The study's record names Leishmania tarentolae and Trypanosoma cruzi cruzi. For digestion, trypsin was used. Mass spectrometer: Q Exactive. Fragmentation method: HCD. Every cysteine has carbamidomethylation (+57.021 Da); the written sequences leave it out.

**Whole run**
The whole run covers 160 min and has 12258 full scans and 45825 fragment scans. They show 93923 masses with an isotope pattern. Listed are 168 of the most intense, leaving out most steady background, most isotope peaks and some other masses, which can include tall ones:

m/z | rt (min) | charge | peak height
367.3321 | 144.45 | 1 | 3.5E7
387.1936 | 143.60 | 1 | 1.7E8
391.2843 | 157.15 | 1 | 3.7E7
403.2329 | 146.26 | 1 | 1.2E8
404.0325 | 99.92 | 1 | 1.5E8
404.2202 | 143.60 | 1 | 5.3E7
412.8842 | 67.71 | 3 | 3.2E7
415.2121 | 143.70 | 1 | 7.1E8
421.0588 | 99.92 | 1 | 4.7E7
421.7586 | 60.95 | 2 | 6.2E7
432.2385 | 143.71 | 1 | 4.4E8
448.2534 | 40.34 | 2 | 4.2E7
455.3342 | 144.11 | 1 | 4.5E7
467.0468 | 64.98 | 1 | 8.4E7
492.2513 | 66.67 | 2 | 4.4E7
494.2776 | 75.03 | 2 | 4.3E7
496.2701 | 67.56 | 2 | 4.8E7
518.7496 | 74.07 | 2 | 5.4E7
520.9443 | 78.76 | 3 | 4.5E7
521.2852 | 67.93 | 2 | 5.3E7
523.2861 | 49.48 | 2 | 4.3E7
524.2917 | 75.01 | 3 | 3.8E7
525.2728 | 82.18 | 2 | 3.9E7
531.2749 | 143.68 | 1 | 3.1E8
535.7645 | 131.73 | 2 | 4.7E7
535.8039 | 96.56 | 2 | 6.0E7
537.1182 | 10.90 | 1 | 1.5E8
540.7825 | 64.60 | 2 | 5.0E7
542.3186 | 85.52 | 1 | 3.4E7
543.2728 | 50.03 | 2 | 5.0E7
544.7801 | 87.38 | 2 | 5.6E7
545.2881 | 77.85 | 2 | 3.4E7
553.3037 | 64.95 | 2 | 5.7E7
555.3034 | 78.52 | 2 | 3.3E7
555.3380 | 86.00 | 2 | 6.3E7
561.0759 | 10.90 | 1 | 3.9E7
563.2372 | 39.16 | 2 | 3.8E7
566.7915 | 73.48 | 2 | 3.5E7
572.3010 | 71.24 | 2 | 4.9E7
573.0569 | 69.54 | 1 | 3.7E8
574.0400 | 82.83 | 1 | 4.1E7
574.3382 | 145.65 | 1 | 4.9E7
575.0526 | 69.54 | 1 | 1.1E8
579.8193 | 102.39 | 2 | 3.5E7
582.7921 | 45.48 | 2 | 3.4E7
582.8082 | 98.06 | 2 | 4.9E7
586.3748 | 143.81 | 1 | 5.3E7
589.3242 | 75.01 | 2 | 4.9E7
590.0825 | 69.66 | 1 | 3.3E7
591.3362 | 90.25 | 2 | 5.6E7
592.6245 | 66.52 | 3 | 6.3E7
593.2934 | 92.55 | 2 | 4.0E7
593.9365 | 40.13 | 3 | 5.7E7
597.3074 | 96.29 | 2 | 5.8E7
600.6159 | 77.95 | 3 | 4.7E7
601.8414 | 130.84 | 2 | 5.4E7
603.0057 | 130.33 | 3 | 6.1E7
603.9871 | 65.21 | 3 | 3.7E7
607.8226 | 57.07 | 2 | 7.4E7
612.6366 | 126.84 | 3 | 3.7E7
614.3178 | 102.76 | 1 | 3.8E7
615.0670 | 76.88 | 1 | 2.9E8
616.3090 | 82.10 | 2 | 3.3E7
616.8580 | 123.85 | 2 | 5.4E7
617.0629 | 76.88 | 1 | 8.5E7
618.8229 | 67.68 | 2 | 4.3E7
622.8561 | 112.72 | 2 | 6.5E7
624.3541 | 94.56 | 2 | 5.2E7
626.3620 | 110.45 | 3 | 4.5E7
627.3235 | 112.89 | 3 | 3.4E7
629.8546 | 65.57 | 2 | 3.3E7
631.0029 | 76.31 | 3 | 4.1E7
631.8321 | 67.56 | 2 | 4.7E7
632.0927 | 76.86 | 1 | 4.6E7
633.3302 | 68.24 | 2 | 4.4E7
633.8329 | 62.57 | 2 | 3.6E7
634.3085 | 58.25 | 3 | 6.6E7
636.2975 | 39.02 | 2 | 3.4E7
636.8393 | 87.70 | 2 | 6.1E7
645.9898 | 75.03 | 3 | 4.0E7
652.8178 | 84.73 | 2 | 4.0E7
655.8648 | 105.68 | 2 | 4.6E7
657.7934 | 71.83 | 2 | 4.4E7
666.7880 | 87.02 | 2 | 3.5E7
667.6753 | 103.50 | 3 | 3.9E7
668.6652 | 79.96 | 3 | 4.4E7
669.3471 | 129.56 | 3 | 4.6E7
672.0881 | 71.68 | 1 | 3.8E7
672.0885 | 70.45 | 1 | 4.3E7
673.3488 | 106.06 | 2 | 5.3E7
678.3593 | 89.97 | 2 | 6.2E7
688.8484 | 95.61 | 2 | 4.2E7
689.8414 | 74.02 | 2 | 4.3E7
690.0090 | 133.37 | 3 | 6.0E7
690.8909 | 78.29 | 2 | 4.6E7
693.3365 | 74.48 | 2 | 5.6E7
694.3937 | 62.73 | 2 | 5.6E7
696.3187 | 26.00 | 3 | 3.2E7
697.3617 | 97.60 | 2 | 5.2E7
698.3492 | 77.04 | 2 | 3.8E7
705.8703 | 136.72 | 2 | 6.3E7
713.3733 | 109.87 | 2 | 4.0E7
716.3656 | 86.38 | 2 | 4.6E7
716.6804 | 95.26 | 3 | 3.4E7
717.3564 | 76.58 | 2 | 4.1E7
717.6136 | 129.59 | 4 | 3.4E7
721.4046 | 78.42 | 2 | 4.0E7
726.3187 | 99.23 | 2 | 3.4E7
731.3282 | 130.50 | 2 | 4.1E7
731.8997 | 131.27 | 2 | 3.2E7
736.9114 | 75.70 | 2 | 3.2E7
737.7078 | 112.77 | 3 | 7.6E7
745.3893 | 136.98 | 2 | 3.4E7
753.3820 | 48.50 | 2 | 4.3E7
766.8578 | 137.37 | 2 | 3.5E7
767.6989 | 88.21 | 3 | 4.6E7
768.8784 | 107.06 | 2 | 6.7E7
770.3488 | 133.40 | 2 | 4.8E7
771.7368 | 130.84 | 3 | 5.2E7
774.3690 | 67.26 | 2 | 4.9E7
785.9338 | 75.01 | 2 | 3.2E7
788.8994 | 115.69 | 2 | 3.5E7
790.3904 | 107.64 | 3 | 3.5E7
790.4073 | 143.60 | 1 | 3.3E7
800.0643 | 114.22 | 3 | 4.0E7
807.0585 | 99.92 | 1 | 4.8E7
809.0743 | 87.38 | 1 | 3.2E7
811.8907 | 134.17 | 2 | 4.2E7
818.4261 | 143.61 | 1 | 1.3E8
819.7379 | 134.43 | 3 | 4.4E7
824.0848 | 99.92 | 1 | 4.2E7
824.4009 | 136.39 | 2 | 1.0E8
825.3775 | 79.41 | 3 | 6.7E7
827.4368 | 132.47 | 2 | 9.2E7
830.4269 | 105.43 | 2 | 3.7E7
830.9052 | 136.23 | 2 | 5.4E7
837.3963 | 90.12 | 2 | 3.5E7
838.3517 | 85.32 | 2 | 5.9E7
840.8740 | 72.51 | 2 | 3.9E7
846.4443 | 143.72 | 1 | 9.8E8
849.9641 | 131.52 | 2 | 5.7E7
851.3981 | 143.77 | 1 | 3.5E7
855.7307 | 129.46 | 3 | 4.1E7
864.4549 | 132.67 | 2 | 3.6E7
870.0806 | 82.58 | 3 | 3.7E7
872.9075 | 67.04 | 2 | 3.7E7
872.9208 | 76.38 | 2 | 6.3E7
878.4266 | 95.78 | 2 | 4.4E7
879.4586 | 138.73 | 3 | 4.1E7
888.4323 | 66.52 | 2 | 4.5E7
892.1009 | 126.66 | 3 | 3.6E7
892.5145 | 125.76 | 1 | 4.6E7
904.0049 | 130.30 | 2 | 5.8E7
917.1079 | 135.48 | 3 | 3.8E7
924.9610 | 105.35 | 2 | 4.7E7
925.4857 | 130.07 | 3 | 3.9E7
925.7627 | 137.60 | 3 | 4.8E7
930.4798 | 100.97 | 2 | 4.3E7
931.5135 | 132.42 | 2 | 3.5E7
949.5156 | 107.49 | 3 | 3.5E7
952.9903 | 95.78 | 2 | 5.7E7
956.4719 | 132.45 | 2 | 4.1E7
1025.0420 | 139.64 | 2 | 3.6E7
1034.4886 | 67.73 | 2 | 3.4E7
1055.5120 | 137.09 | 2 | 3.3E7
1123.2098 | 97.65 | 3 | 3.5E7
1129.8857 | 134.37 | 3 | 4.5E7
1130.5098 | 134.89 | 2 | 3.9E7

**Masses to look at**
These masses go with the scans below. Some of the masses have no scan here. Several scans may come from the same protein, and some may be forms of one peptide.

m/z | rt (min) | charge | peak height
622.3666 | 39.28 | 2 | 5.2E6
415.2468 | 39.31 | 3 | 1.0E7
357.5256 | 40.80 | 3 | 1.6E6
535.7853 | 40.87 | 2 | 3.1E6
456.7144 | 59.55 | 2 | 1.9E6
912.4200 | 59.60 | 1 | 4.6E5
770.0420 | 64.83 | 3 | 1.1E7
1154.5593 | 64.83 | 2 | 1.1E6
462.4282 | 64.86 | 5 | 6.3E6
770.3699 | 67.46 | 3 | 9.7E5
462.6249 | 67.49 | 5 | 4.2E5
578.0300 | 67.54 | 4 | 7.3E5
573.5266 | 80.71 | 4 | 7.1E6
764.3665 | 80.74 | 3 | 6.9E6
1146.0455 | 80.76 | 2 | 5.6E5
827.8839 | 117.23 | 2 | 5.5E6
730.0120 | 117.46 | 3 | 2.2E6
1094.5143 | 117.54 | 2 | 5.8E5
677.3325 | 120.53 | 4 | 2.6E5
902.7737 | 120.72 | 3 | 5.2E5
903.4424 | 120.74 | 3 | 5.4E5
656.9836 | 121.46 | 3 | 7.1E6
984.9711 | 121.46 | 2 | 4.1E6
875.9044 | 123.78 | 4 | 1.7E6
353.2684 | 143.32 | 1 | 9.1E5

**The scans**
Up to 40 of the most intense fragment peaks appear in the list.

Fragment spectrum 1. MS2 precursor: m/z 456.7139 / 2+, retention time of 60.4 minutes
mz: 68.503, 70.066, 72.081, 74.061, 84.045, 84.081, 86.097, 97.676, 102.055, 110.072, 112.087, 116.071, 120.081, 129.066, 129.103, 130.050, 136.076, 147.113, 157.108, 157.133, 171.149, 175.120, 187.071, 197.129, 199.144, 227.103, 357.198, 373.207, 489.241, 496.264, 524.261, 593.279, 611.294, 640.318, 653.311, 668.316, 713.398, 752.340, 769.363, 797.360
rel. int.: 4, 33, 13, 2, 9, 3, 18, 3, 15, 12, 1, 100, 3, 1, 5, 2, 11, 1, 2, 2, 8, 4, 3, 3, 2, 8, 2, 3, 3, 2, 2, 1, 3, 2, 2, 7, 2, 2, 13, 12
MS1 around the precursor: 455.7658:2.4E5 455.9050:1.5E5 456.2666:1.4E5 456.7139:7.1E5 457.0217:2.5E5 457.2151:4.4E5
Peptide matches:
1. RFGYSGEP (98%)
Protein: Uncharacterized protein (LtaPh_3007200, A0A640KLP6)
Fragment assignments: imm P at 70.066; imm E-H2O at 84.045; imm E at 102.055; imm R-NH3 at 112.087; y1 at 116.071; imm F at 120.081; imm Y at 136.076; GE internal at 187.071; y2-H2O at 227.103; a4 at 496.264; b4 at 524.261; b5-H2O at 593.279; b5 at 611.294; a6 at 640.318; b6 at 668.316; a7 at 769.363; b7 at 797.360

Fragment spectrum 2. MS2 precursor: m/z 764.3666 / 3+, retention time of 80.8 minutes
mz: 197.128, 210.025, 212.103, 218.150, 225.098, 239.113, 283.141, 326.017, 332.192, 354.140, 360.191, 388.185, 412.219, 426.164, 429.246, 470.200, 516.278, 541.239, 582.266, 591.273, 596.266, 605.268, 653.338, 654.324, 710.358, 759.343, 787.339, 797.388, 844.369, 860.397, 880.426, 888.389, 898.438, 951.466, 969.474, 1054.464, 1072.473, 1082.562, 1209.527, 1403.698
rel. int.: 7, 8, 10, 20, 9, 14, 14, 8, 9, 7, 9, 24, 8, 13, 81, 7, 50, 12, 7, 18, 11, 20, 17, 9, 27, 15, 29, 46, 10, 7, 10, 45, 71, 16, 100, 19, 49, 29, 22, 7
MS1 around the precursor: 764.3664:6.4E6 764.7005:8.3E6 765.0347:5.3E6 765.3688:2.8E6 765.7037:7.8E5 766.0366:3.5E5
Peptide matches:
1. (pyro)-QLYFDHTPSHLATSGHSPNAK (99%)
Protein: Uncharacterized protein (LtaPh_3007200, A0A640KLP6)
Fragment assignments: a2 at 197.128; PN internal at 212.103; y2 at 218.150; SH internal at 225.098; HT internal at 239.113; PNA internal at 283.141; y3 at 332.192; DHT internal at 354.140; a3 at 360.191; b3 at 388.185; y4-NH3 at 412.219; YFD internal at 426.164; y4 at 429.246; y5 at 516.278; b10-H2O++ at 596.266; b10++ at 605.268; y6 at 653.338; y7 at 710.358; a6 at 759.343; b6 at 787.339; y8 at 797.388; a7 at 860.397; y9-H2O at 880.426; b7 at 888.389; y9 at 898.438; y10-H2O at 951.466; y10 at 969.474; b9-H2O at 1054.464; b9 at 1072.473; y11 at 1082.562; b10 at 1209.527; y14 at 1403.698

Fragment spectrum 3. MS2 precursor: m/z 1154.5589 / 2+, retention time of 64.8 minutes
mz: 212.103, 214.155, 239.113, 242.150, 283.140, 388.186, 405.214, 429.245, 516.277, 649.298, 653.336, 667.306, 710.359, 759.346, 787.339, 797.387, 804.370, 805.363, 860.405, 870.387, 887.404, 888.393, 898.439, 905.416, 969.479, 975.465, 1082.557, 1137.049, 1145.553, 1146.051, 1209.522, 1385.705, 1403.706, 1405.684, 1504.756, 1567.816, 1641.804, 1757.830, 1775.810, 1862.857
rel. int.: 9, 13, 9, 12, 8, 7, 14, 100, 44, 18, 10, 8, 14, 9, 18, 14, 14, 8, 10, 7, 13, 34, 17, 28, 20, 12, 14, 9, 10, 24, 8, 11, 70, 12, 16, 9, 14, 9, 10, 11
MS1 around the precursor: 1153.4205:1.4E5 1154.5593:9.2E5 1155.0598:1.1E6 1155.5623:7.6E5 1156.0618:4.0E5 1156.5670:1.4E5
Compared with scan 2, the neutral mass is about 17.03 Da heavier. Recurring here: that scan's y5, y6, y7, y8, y9, y10, y11 and y14. Moved by the same mass: scan 2's b3 to 405.214, b6 to 804.370, b7 to 905.416.
Peptide matches:
1. QLYFDHTPSHLATSGHSPNAK (99%)
Protein: Uncharacterized protein (LtaPh_3007200, A0A640KLP6)
Fragment assignments: PN internal at 212.103; a2 at 214.155; HT internal at 239.113; b2 at 242.150; PNA internal at 283.140; b3-NH3 at 388.186; b3 at 405.214; y4 at 429.245; y5 at 516.277; b5-H2O at 649.298; y6 at 653.336; b5 at 667.306; y7 at 710.359; b6-NH3 at 787.339; y8 at 797.387; b6 at 804.370; b7-H2O at 887.404; b7-NH3 at 888.393; y9 at 898.439; b7 at 905.416; y10 at 969.479; y11 at 1082.557; precursor-H2O++ at 1145.553; precursor-NH3++ at 1146.051; b10-NH3 at 1209.522; y14-H2O at 1385.705; y14 at 1403.706; y15 at 1504.756; y16 at 1641.804; b16-NH3 at 1775.810; b17-NH3 at 1862.857

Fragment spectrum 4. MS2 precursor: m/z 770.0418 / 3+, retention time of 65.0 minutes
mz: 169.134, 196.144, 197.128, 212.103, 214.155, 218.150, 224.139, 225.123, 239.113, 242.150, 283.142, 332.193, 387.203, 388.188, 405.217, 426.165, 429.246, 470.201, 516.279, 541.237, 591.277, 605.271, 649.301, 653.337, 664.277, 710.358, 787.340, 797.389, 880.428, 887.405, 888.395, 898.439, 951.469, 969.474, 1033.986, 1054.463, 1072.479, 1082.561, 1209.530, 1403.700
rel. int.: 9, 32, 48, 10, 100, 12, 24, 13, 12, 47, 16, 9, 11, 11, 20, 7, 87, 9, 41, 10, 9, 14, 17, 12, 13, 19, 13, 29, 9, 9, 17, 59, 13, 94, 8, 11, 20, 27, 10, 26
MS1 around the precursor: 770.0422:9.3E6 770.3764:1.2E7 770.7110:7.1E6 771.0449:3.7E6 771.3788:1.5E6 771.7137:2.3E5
Same neutral mass as scan 3, at another charge and at about the same time. Shared peaks include scan 3's y5, y6, y7, y8, y9, y10, y11 and y14.
Peptide matches:
1. QLYFDHTPSHLATSGHSPNAK (99%)
Protein: Uncharacterized protein (LtaPh_3007200, A0A640KLP6)
Fragment assignments: PN internal at 212.103; a2 at 214.155; y2 at 218.150; b2-H2O at 224.139; b2-NH3 at 225.123; HT internal at 239.113; b2 at 242.150; PNA internal at 283.142; y3 at 332.193; b3-H2O at 387.203; b3-NH3 at 388.188; b3 at 405.217; YFD internal at 426.165; y4 at 429.246; y5 at 516.279; b10-NH3++ at 605.271; b5-H2O at 649.301; y6 at 653.337; y7 at 710.358; b6-NH3 at 787.340; y8 at 797.389; y9-H2O at 880.428; b7-H2O at 887.405; b7-NH3 at 888.395; y9 at 898.439; y10-H2O at 951.469; y10 at 969.474; y19++ at 1033.986; b9-NH3 at 1072.479; y11 at 1082.561; b10-NH3 at 1209.530; y14 at 1403.700

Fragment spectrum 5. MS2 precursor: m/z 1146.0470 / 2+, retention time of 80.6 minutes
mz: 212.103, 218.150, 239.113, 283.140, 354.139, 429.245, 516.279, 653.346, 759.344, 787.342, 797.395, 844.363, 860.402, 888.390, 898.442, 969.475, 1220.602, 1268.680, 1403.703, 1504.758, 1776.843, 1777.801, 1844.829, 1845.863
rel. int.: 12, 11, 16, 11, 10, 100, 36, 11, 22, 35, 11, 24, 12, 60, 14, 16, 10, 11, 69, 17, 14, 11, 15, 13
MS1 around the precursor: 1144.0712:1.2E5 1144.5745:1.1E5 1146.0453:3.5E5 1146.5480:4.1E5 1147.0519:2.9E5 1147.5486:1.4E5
The same neutral mass as scan 2, in a different charge state and at about the same time. The peaks in common include that scan's y2, y4, y5, y6, y8, y9, y10 and y14.
Peptide matches:
1. (pyro)-QLYFDHTPSHLATSGHSPNAK (90%)
Protein: Uncharacterized protein (LtaPh_3007200, A0A640KLP6)
Fragment assignments: PN internal at 212.103; y2 at 218.150; HT internal at 239.113; PNA internal at 283.140; DHT internal at 354.139; y4 at 429.245; y5 at 516.279; y6 at 653.346; a6 at 759.344; b6 at 787.342; y8 at 797.395; b7 at 888.390; y9 at 898.442; y10 at 969.475; y14 at 1403.703; y15 at 1504.758; b17-H2O at 1844.829

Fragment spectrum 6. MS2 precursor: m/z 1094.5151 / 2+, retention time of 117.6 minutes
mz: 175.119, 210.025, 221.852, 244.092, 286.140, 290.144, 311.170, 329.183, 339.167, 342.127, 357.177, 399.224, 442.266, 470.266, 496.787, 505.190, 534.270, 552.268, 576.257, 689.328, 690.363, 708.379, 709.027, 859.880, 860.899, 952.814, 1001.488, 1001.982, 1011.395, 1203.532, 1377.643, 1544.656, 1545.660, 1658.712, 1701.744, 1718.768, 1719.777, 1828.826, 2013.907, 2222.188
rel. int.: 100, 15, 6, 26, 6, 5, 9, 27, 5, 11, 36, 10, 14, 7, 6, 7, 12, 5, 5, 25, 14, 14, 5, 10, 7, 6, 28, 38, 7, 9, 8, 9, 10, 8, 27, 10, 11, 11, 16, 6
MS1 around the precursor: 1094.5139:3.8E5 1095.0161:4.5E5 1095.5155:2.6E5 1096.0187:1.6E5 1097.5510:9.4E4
Peptide matches:
1. ADGLLPEDYVYEDRVYDR (99%)
Protein: Uncharacterized protein (LtaPh_3007200, A0A640KLP6)
Fragment assignments: y1 at 175.119; b3 at 244.092; DGL internal at 286.140; y2 at 290.144; a4 at 329.183; b4-H2O at 339.167; PED internal at 342.127; b4 at 357.177; DGLL internal at 399.224; a5 at 442.266; b5 at 470.266; PEDY internal at 505.190; y4-H2O at 534.270; y4 at 552.268; y10++ at 689.328; y5-H2O at 690.363; y5 at 708.379; y13++ at 859.880; y16++ at 1001.488; y16++ iso1 at 1001.982; y10 at 1377.643; y13-NH3 at 1701.744; y13 at 1718.768; y13 iso1 at 1719.777; b17 at 2013.907

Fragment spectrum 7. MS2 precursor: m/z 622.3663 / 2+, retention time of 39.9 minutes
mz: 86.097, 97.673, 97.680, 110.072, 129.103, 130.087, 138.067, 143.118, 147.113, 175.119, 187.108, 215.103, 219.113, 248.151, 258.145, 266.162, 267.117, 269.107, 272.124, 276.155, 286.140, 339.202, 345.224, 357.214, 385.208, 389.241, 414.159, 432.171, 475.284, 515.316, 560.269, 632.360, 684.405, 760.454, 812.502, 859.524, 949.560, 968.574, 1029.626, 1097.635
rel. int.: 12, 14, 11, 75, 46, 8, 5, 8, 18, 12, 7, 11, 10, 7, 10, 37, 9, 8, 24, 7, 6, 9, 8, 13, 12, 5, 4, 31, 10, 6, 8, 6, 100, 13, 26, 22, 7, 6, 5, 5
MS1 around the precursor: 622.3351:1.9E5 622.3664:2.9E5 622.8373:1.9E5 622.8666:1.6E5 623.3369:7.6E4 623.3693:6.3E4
Peptide matches:
1. VDGIVKDKIEK (99%)
Protein: Uncharacterized protein (LtaPh_3007200, A0A640KLP6)
Fragment assignments: imm L/I at 86.097; y1-H2O at 129.103; y1-NH3 at 130.087; y1 at 147.113; a2 at 187.108; b2 at 215.103; y2-H2O at 258.145; b3 at 272.124; y2 at 276.155; DGI internal at 286.140; a4 at 357.214; b4 at 385.208; y3 at 389.241; y9++ at 515.316; y5 at 632.360; y6 at 760.454; y7 at 859.524; b9 at 968.574; y9 at 1029.626; b10 at 1097.635
Probable second peptide in the scan: YMHKPIEAVR [z=2] - y1 at 175.119; y3 at 345.224; b3 at 432.171; b4 at 560.269; y6 at 684.405; y7 at 812.502; y8 at 949.560

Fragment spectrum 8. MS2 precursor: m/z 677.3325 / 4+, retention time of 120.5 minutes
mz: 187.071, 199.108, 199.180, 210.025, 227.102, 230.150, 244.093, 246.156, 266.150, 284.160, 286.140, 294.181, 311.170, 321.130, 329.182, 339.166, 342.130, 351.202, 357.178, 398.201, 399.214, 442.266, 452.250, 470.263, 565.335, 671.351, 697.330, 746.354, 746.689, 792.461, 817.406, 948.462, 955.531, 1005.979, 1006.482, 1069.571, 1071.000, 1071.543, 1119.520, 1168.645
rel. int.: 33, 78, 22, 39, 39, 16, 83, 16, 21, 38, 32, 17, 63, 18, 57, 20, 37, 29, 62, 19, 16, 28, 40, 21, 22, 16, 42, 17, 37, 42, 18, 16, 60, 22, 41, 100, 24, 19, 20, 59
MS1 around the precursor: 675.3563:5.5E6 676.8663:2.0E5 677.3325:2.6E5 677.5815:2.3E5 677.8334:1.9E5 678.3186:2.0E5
Against scan 6, this peptide measures about 518.29 Da heavier. Shared peaks include scan 6's b3, b4 and b5. Shifted by that mass, divided by the ion's charge: scan 6's y10++ to 948.462 (y15++ here).
Peptide matches:
1. ADGLLPEDYVYEDRVYDRTAAFK (90%)
Protein: Uncharacterized protein (LtaPh_3007200, A0A640KLP6)
Fragment assignments: b2 at 187.071; b3 at 244.093; DGL internal at 286.140; y2 at 294.181; a4 at 329.182; b4-H2O at 339.166; PED internal at 342.130; b4 at 357.178; a5 at 442.266; b5-H2O at 452.250; b5 at 470.263; y11++ at 671.351; y18+++ at 746.354; y18+++ iso1 at 746.689; y13++ at 817.406; y15++ at 948.462; y16++ at 1005.979; y16++ iso1 at 1006.482
Probable second peptide in the scan: SPVNYNLLTGFK [z=2] - b3 at 284.160; y3 at 351.202; b4 at 398.201; y5 at 565.335; y7 at 792.461; y8 at 955.531; y9 at 1069.571

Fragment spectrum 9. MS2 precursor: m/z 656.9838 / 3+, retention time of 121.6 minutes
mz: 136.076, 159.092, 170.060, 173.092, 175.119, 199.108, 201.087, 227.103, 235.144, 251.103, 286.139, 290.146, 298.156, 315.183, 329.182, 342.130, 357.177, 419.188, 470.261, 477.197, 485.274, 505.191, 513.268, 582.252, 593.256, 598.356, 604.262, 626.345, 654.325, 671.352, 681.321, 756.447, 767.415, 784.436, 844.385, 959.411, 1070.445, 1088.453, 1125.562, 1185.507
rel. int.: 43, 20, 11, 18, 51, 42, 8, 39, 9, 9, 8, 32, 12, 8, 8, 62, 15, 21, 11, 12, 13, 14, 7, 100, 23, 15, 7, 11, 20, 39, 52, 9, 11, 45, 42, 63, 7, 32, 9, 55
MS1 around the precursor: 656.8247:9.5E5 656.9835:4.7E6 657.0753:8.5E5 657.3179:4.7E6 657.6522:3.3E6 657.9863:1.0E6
Peptide matches:
1. WKADGLLPEDYVYEDR (99%)
Protein: Uncharacterized protein (LtaPh_3007200, A0A640KLP6)
Fragment assignments: imm Y at 136.076; imm W at 159.092; y1 at 175.119; PE-CO internal at 199.108; PE internal at 227.103; DGL internal at 286.139; y2 at 290.146; b2-NH3 at 298.156; b2 at 315.183; PED internal at 342.130; ADGL internal at 357.177; y3 at 419.188; PEDY internal at 505.191; y4 at 582.252; y9++ at 593.256; PEDYV internal at 604.262; b6-NH3 at 654.325; b6 at 671.352; y5 at 681.321; b7-NH3 at 767.415; b7 at 784.436; y6 at 844.385; y7 at 959.411; y8-H2O at 1070.445; y8 at 1088.453; b10 at 1125.562; y9 at 1185.507

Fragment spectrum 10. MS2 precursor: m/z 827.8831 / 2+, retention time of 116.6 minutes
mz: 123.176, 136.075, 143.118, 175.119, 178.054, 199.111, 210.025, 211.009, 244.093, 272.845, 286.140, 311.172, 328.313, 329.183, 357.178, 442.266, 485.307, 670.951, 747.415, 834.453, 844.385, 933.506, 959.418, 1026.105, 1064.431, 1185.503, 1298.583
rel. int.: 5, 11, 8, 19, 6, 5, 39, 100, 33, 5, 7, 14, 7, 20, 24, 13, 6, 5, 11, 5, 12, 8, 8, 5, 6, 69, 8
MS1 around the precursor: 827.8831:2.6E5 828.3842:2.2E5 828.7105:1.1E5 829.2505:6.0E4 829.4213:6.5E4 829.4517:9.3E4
Against scan 9, the neutral mass is about 314.18 Da lighter. Shared peaks include scan 9's y1, y6, y7 and y9. Shifted by that mass: that scan's b6 to 357.178 (b4 here).
Peptide matches:
1. ADGLLPEDYVYEDR (90%)
Protein: Uncharacterized protein (LtaPh_3007200, A0A640KLP6)
Fragment assignments: imm Y at 136.075; y1 at 175.119; b3 at 244.093; DGL internal at 286.140; a4 at 329.183; b4 at 357.178; y6 at 844.385; y7 at 959.418; y9 at 1185.503; y10 at 1298.583

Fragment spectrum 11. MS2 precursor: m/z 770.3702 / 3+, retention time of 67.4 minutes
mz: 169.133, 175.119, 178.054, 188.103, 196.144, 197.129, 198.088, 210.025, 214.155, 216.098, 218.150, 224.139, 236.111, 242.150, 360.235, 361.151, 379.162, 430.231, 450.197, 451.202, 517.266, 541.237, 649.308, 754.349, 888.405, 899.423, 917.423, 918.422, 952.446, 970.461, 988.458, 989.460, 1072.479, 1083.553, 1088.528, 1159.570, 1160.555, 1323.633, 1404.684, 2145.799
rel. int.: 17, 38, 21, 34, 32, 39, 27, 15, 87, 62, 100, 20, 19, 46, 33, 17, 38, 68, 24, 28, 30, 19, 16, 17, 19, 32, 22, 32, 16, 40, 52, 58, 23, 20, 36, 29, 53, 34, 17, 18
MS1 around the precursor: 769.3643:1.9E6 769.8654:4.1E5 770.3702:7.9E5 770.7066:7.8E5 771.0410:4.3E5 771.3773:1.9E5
Against scan 4, the neutral mass is about 0.99 Da heavier. Shared peaks include scan 4's b2 and y2. Shifted by that mass: that scan's y4 to 430.231, y5 to 517.266, y9 to 899.423, y10 to 970.461, y11 to 1083.553.
Peptide matches:
1. QLYFDHTPSHLATSGHSPN(deam)AK (90%)
Protein: Uncharacterized protein (LtaPh_3007200, A0A640KLP6)
Fragment assignments: a2 at 214.155; y2 at 218.150; b2-H2O at 224.139; b2 at 242.150; y4 at 430.231; y5 at 517.266; y9 at 899.423; y10-H2O at 952.446; y10 at 970.461; b9-NH3 at 1072.479; y11 at 1083.553; y14 at 1404.684

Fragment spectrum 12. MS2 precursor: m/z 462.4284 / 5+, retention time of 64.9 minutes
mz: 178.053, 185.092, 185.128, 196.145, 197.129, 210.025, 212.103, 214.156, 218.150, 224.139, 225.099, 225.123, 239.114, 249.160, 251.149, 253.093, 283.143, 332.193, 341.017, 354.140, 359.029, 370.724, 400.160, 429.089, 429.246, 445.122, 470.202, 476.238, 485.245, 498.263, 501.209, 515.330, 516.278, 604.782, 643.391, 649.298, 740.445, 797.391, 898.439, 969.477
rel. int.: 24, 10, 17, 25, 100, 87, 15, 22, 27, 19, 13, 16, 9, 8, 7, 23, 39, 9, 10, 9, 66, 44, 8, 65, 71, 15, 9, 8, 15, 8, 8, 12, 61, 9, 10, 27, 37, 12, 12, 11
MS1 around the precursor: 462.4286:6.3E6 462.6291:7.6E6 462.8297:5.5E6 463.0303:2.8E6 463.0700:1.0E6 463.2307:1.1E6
The same neutral mass as scan 4, in a different charge state and at about the same time. The peaks in common include that scan's y2, y3, y4, y5, y8, y9 and y10.
Peptide matches:
1. QLYFDHTPSHLATSGHSPNAK (90%)
Protein: Uncharacterized protein (LtaPh_3007200, A0A640KLP6)
Fragment assignments: a2 at 214.156; y2 at 218.150; b2-H2O at 224.139; b2-NH3 at 225.123; y3 at 332.193; DHT internal at 354.140; FDH internal at 400.160; y4 at 429.246; y10-H2O++ at 476.238; y10++ at 485.245; y5-H2O at 498.263; FDHT internal at 501.209; y5 at 516.278; b10-H2O++ at 604.782; b5-H2O at 649.298; y8 at 797.391; y9 at 898.439; y10 at 969.477

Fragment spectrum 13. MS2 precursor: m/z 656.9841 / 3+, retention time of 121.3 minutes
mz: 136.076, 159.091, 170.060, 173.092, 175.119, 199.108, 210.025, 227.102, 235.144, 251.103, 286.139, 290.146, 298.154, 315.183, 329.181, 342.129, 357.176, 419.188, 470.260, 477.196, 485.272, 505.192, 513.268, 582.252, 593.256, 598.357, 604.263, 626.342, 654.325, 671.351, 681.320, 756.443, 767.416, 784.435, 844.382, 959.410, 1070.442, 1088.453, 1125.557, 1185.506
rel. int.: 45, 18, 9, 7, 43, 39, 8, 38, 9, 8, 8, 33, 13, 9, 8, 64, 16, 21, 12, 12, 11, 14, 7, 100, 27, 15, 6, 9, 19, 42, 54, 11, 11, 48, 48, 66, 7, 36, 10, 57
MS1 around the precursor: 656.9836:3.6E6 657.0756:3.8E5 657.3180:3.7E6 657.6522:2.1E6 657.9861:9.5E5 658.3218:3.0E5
Same precursor as scan 9 and at about the same time. Recurring here: scan 9's y3, y4, y5, y6, y7, y8, y9 and y9++.
Peptide matches:
1. WKADGLLPEDYVYEDR (99%)
Protein: Uncharacterized protein (LtaPh_3007200, A0A640KLP6)
Fragment assignments: imm Y at 136.076; imm W at 159.091; y1 at 175.119; PE-CO internal at 199.108; PE internal at 227.102; DGL internal at 286.139; y2 at 290.146; b2-NH3 at 298.154; b2 at 315.183; PED internal at 342.129; ADGL internal at 357.176; y3 at 419.188; PEDY internal at 505.192; y4 at 582.252; y9++ at 593.256; PEDYV internal at 604.263; b6-NH3 at 654.325; b6 at 671.351; y5 at 681.320; a7 at 756.443; b7 at 784.435; y6 at 844.382; y7 at 959.410; y8-H2O at 1070.442; y8 at 1088.453; b10 at 1125.557; y9 at 1185.506

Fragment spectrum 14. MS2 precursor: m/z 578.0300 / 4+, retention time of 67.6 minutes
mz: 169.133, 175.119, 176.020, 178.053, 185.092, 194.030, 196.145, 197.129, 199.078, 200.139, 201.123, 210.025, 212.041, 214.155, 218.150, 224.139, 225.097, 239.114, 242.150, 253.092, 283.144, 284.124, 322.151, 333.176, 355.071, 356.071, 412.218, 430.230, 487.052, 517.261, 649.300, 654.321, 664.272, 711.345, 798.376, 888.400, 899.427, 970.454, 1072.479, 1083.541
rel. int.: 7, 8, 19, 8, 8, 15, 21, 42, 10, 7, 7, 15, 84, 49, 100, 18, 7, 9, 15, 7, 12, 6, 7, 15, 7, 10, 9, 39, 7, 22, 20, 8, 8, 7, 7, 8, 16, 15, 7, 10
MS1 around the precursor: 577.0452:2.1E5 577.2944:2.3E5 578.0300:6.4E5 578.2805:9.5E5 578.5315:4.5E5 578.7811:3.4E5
The same neutral mass as scan 11, in a different charge state and at about the same time. The peaks in common include that scan's b2, y2, y4, y5, y9, y10 and y11.
Peptide matches:
1. QLYFDHTPSHLATSGHSPN(deam)AK (99%)
Protein: Uncharacterized protein (LtaPh_3007200, A0A640KLP6)
Fragment assignments: PS internal at 185.092; y2-H2O at 200.139; y2-NH3 at 201.123; a2 at 214.155; y2 at 218.150; b2-H2O at 224.139; SH internal at 225.097; HT internal at 239.114; b2 at 242.150; DH internal at 253.092; PN(deam)A internal at 284.124; PSH internal at 322.151; y3 at 333.176; y4-H2O at 412.218; y4 at 430.230; y5 at 517.261; b5-H2O at 649.300; y6 at 654.321; y7 at 711.345; y8 at 798.376; b7-NH3 at 888.400; y9 at 899.427; y10 at 970.454; b9-NH3 at 1072.479; y11 at 1083.541

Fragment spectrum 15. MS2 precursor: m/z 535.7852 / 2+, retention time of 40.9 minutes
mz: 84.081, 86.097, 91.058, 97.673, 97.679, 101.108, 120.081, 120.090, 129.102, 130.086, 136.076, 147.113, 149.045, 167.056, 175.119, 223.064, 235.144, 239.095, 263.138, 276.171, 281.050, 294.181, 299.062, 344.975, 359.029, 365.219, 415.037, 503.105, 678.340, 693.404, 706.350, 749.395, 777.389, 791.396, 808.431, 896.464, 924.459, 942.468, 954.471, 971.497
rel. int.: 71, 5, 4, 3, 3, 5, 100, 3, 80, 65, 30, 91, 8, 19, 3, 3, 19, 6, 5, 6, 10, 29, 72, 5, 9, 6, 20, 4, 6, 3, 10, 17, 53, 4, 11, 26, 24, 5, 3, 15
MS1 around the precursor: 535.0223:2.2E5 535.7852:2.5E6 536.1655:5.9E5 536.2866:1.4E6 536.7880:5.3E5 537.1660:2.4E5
Peptide matches:
1. VYDRTAAFK (99%)
Protein: Uncharacterized protein (LtaPh_3007200, A0A640KLP6)
Fragment assignments: imm K-NH3 at 84.081; imm K at 101.108; imm F at 120.081; y1-H2O at 129.102; y1-NH3 at 130.086; imm Y at 136.076; y1 at 147.113; a2 at 235.144; b2 at 263.138; y2-H2O at 276.171; y2 at 294.181; y3 at 365.219; y6 at 693.404; b6 at 706.350; a7 at 749.395; b7 at 777.389; y7 at 808.431; a8 at 896.464; b8 at 924.459; y8-NH3 at 954.471; y8 at 971.497

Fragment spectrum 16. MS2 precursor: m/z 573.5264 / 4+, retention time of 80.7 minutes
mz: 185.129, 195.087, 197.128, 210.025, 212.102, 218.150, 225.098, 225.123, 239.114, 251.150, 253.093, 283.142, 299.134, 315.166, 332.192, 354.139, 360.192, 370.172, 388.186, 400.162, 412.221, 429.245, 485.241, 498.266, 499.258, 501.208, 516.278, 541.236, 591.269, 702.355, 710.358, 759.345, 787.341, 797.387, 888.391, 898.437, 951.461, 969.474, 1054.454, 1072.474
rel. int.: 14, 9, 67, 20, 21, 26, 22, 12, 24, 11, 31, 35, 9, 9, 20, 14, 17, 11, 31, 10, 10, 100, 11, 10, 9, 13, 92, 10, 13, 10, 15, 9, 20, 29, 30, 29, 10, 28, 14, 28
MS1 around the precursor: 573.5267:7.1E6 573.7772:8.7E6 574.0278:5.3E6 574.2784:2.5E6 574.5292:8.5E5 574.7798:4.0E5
The same neutral mass as scan 2, in a different charge state and at about the same time. Shared peaks include scan 2's y2, y3, y4, y5, y7, y8, y9 and y10.
Peptide matches:
1. (pyro)-QLYFDHTPSHLATSGHSPNAK (99%)
Protein: Uncharacterized protein (LtaPh_3007200, A0A640KLP6)
Fragment assignments: LA internal at 185.129; GH internal at 195.087; a2 at 197.128; PN internal at 212.102; y2 at 218.150; SH internal at 225.098; b2 at 225.123; HT internal at 239.114; HL internal at 251.150; DH internal at 253.093; PNA internal at 283.142; SPN internal at 299.134; y3-NH3 at 315.166; y3 at 332.192; DHT internal at 354.139; a3 at 360.192; b3-H2O at 370.172; b3 at 388.186; FDH internal at 400.162; y4-NH3 at 412.221; y4 at 429.245; y10++ at 485.241; y5-H2O at 498.266; FDHT internal at 501.208; y5 at 516.278; y14++ at 702.355; y7 at 710.358; a6 at 759.345; b6 at 787.341; y8 at 797.387; b7 at 888.391; y9 at 898.437; y10-H2O at 951.461; y10 at 969.474; b9-H2O at 1054.454; b9 at 1072.474

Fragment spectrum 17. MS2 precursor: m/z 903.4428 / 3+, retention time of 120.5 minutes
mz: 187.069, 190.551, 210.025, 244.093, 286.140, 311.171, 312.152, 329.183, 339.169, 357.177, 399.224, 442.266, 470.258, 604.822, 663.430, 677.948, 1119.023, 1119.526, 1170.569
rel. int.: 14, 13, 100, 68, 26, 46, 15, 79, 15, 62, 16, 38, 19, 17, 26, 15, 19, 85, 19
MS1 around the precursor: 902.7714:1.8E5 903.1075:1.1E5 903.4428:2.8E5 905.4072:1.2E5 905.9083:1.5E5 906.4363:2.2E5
Peptide matches:
1. ADGLLPEDYVYEDRVYDRTAAFK picked at isotope +2 (60%)
2. none of these (40%)
Protein: Uncharacterized protein (LtaPh_3007200, A0A640KLP6), if the peptide is right
Fragment assignments: b2 at 187.069; b3 at 244.093; DGL internal at 286.140; b4-H2O at 339.169; b4 at 357.177; DGLL internal at 399.224; a5 at 442.266; b5 at 470.258; y10-H2O++ at 604.822; y18++ at 1119.023; y18++ iso1 at 1119.526

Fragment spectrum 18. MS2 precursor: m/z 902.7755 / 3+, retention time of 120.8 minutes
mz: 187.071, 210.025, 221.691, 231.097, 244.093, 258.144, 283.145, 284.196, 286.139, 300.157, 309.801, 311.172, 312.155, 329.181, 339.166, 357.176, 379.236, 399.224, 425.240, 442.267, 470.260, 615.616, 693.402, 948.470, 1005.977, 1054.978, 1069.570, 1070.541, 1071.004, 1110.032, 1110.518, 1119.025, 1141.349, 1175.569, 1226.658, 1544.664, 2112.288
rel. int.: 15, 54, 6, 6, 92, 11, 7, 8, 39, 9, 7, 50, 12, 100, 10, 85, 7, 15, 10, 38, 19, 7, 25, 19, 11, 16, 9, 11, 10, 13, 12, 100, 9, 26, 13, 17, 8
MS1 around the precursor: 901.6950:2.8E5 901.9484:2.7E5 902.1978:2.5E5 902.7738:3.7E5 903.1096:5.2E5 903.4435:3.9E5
Same neutral mass as scan 8, in a different charge state and at about the same time. The peaks in common include that scan's b2, b3, b4, b5, y15++ and y16++.
Peptide matches:
1. ADGLLPEDYVYEDRVYDRTAAFK (90%)
Protein: Uncharacterized protein (LtaPh_3007200, A0A640KLP6)
Fragment assignments: b2 at 187.071; b3 at 244.093; GLL internal at 284.196; DGL internal at 286.139; a4 at 329.181; b4-H2O at 339.166; b4 at 357.176; DGLL internal at 399.224; a5 at 442.267; b5 at 470.260; y6 at 693.402; y15++ at 948.470; y16++ at 1005.977; y18-NH3++ at 1110.518; y18++ at 1119.025; y19++ at 1175.569; y10 at 1226.658

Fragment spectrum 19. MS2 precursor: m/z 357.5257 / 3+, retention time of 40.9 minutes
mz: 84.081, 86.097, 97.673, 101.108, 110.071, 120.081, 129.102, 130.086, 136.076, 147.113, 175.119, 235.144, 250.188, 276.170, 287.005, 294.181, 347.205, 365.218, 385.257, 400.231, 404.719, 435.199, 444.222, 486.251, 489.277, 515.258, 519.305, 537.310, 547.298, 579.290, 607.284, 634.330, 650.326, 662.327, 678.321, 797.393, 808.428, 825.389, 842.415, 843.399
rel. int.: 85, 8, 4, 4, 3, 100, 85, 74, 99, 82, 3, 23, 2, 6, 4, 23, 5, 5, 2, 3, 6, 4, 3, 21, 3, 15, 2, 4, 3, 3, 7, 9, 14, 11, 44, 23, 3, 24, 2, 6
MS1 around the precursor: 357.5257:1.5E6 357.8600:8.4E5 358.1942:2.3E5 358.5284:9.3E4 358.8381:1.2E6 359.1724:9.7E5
The same neutral mass as scan 15, in a different charge state and at about the same time. The peaks in common include scan 15's y1, y2, y3 and y7.
Peptide matches:
1. VYDRTAAFK (99%)
Protein: Uncharacterized protein (LtaPh_3007200, A0A640KLP6)
Fragment assignments: imm K-NH3 at 84.081; imm K at 101.108; imm F at 120.081; y1-H2O at 129.102; y1-NH3 at 130.086; imm Y at 136.076; y1 at 147.113; a2 at 235.144; y2-H2O at 276.170; y2 at 294.181; y6++ at 347.205; y3 at 365.218; RTAA internal at 400.231; y7++ at 404.719; YDR internal at 435.199; DRTA internal at 444.222; y8++ at 486.251; y7 at 808.428

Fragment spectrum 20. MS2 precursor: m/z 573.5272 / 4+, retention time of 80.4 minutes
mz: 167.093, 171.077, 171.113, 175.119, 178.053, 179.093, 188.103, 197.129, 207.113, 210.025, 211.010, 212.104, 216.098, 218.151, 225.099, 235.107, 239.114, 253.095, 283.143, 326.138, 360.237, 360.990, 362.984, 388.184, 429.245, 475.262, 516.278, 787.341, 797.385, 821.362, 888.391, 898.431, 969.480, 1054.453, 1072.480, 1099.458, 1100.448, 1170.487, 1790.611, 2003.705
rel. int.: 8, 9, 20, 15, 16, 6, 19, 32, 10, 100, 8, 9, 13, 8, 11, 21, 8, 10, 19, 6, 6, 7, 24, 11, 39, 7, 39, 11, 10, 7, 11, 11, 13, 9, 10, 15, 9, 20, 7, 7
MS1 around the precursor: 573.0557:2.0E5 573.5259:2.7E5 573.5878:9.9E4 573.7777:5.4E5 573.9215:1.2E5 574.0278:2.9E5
Same neutral mass as scan 5, at another charge and at about the same time. The peaks in common include scan 5's b6, b7, y2, y4, y5, y8, y9 and y10.
Peptide matches:
1. (pyro)-QLYFDHTPSHLATSGHSPNAK (99%)
Protein: Uncharacterized protein (LtaPh_3007200, A0A640KLP6)
Fragment assignments: a2 at 197.129; b2-H2O at 207.113; y2 at 218.151; b3 at 388.184; y4 at 429.245; y5 at 516.278; b6 at 787.341; y8 at 797.385; b7 at 888.391; y9 at 898.431; y10 at 969.480; b9-H2O at 1054.453; b9 at 1072.480

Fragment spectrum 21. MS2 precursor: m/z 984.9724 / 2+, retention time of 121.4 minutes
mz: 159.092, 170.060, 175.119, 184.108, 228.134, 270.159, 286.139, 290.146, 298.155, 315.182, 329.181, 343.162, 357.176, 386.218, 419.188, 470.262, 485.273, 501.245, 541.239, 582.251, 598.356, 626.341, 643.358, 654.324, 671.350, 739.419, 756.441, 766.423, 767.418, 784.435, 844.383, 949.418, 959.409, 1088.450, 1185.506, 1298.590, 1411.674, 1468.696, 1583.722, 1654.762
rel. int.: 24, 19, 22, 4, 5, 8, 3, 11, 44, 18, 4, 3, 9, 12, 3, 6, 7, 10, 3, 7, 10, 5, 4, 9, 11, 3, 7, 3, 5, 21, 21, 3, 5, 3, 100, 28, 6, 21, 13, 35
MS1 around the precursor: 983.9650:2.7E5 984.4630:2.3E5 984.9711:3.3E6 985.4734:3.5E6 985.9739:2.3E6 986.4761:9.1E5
Same neutral mass as scan 13, at another charge and at about the same time. The peaks in common include scan 13's y1, y2, y3, y4, y6, y7, y8 and y9.
Peptide matches:
1. WKADGLLPEDYVYEDR (99%)
Protein: Uncharacterized protein (LtaPh_3007200, A0A640KLP6)
Fragment assignments: imm W at 159.092; y1 at 175.119; DGL internal at 286.139; y2 at 290.146; b2-NH3 at 298.155; b2 at 315.182; ADGL internal at 357.176; b3 at 386.218; y3 at 419.188; b4 at 501.245; b5-NH3 at 541.239; y4 at 582.251; a6 at 643.358; b6-NH3 at 654.324; b6 at 671.350; a7 at 756.441; b7-H2O at 766.423; b7 at 784.435; y6 at 844.383; y7 at 959.409; y8 at 1088.450; y9 at 1185.506; y10 at 1298.590; y11 at 1411.674; y12 at 1468.696; y13 at 1583.722; y14 at 1654.762

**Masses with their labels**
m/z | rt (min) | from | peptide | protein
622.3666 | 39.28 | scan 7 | VDGIVKDKIEK | Uncharacterized protein (A0A640KLP6)
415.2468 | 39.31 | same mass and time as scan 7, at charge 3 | VDGIVKDKIEK | Uncharacterized protein (A0A640KLP6)
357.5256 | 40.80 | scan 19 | VYDRTAAFK | Uncharacterized protein (A0A640KLP6)
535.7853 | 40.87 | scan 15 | VYDRTAAFK | Uncharacterized protein (A0A640KLP6)
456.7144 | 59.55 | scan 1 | RFGYSGEP | Uncharacterized protein (A0A640KLP6)
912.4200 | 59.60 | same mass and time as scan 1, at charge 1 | RFGYSGEP | Uncharacterized protein (A0A640KLP6)
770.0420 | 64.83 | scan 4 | QLYFDHTPSHLATSGHSPNAK | Uncharacterized protein (A0A640KLP6)
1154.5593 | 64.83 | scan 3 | QLYFDHTPSHLATSGHSPNAK | Uncharacterized protein (A0A640KLP6)
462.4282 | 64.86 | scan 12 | QLYFDHTPSHLATSGHSPNAK | Uncharacterized protein (A0A640KLP6)
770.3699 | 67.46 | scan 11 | QLYFDHTPSHLATSGHSPN(deam)AK | Uncharacterized protein (A0A640KLP6)
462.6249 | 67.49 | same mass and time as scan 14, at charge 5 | QLYFDHTPSHLATSGHSPN(deam)AK | Uncharacterized protein (A0A640KLP6)
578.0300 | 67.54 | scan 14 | QLYFDHTPSHLATSGHSPN(deam)AK | Uncharacterized protein (A0A640KLP6)
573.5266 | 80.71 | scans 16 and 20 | (pyro)-QLYFDHTPSHLATSGHSPNAK | Uncharacterized protein (A0A640KLP6)
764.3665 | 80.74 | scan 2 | (pyro)-QLYFDHTPSHLATSGHSPNAK | Uncharacterized protein (A0A640KLP6)
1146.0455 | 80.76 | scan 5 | (pyro)-QLYFDHTPSHLATSGHSPNAK | Uncharacterized protein (A0A640KLP6)
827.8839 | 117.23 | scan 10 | ADGLLPEDYVYEDR | Uncharacterized protein (A0A640KLP6)
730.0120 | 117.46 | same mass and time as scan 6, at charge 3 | ADGLLPEDYVYEDRVYDR | Uncharacterized protein (A0A640KLP6)
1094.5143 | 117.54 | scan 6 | ADGLLPEDYVYEDRVYDR | Uncharacterized protein (A0A640KLP6)
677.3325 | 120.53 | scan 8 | ADGLLPEDYVYEDRVYDRTAAFK | Uncharacterized protein (A0A640KLP6)
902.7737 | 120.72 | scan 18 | ADGLLPEDYVYEDRVYDRTAAFK | Uncharacterized protein (A0A640KLP6)
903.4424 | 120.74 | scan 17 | ADGLLPEDYVYEDRVYDRTAAFK picked at isotope +2 (uncertain) | Uncharacterized protein (A0A640KLP6), if the peptide is right
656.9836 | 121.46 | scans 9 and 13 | WKADGLLPEDYVYEDR | Uncharacterized protein (A0A640KLP6)
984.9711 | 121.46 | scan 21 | WKADGLLPEDYVYEDR | Uncharacterized protein (A0A640KLP6)
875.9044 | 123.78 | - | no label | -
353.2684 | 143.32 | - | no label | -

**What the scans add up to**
- Scans 1, 2, 3, 4, 5, 6, 7, 8, 9, 10, 11, 12, 13, 14, 15, 16, 18, 19, 20 and 21: 8 peptides of Uncharacterized protein (LtaPh_3007200, A0A640KLP6). These scans cover residues 315-371 and 390-397 of its 397 residues. Scan 17 may belong here too.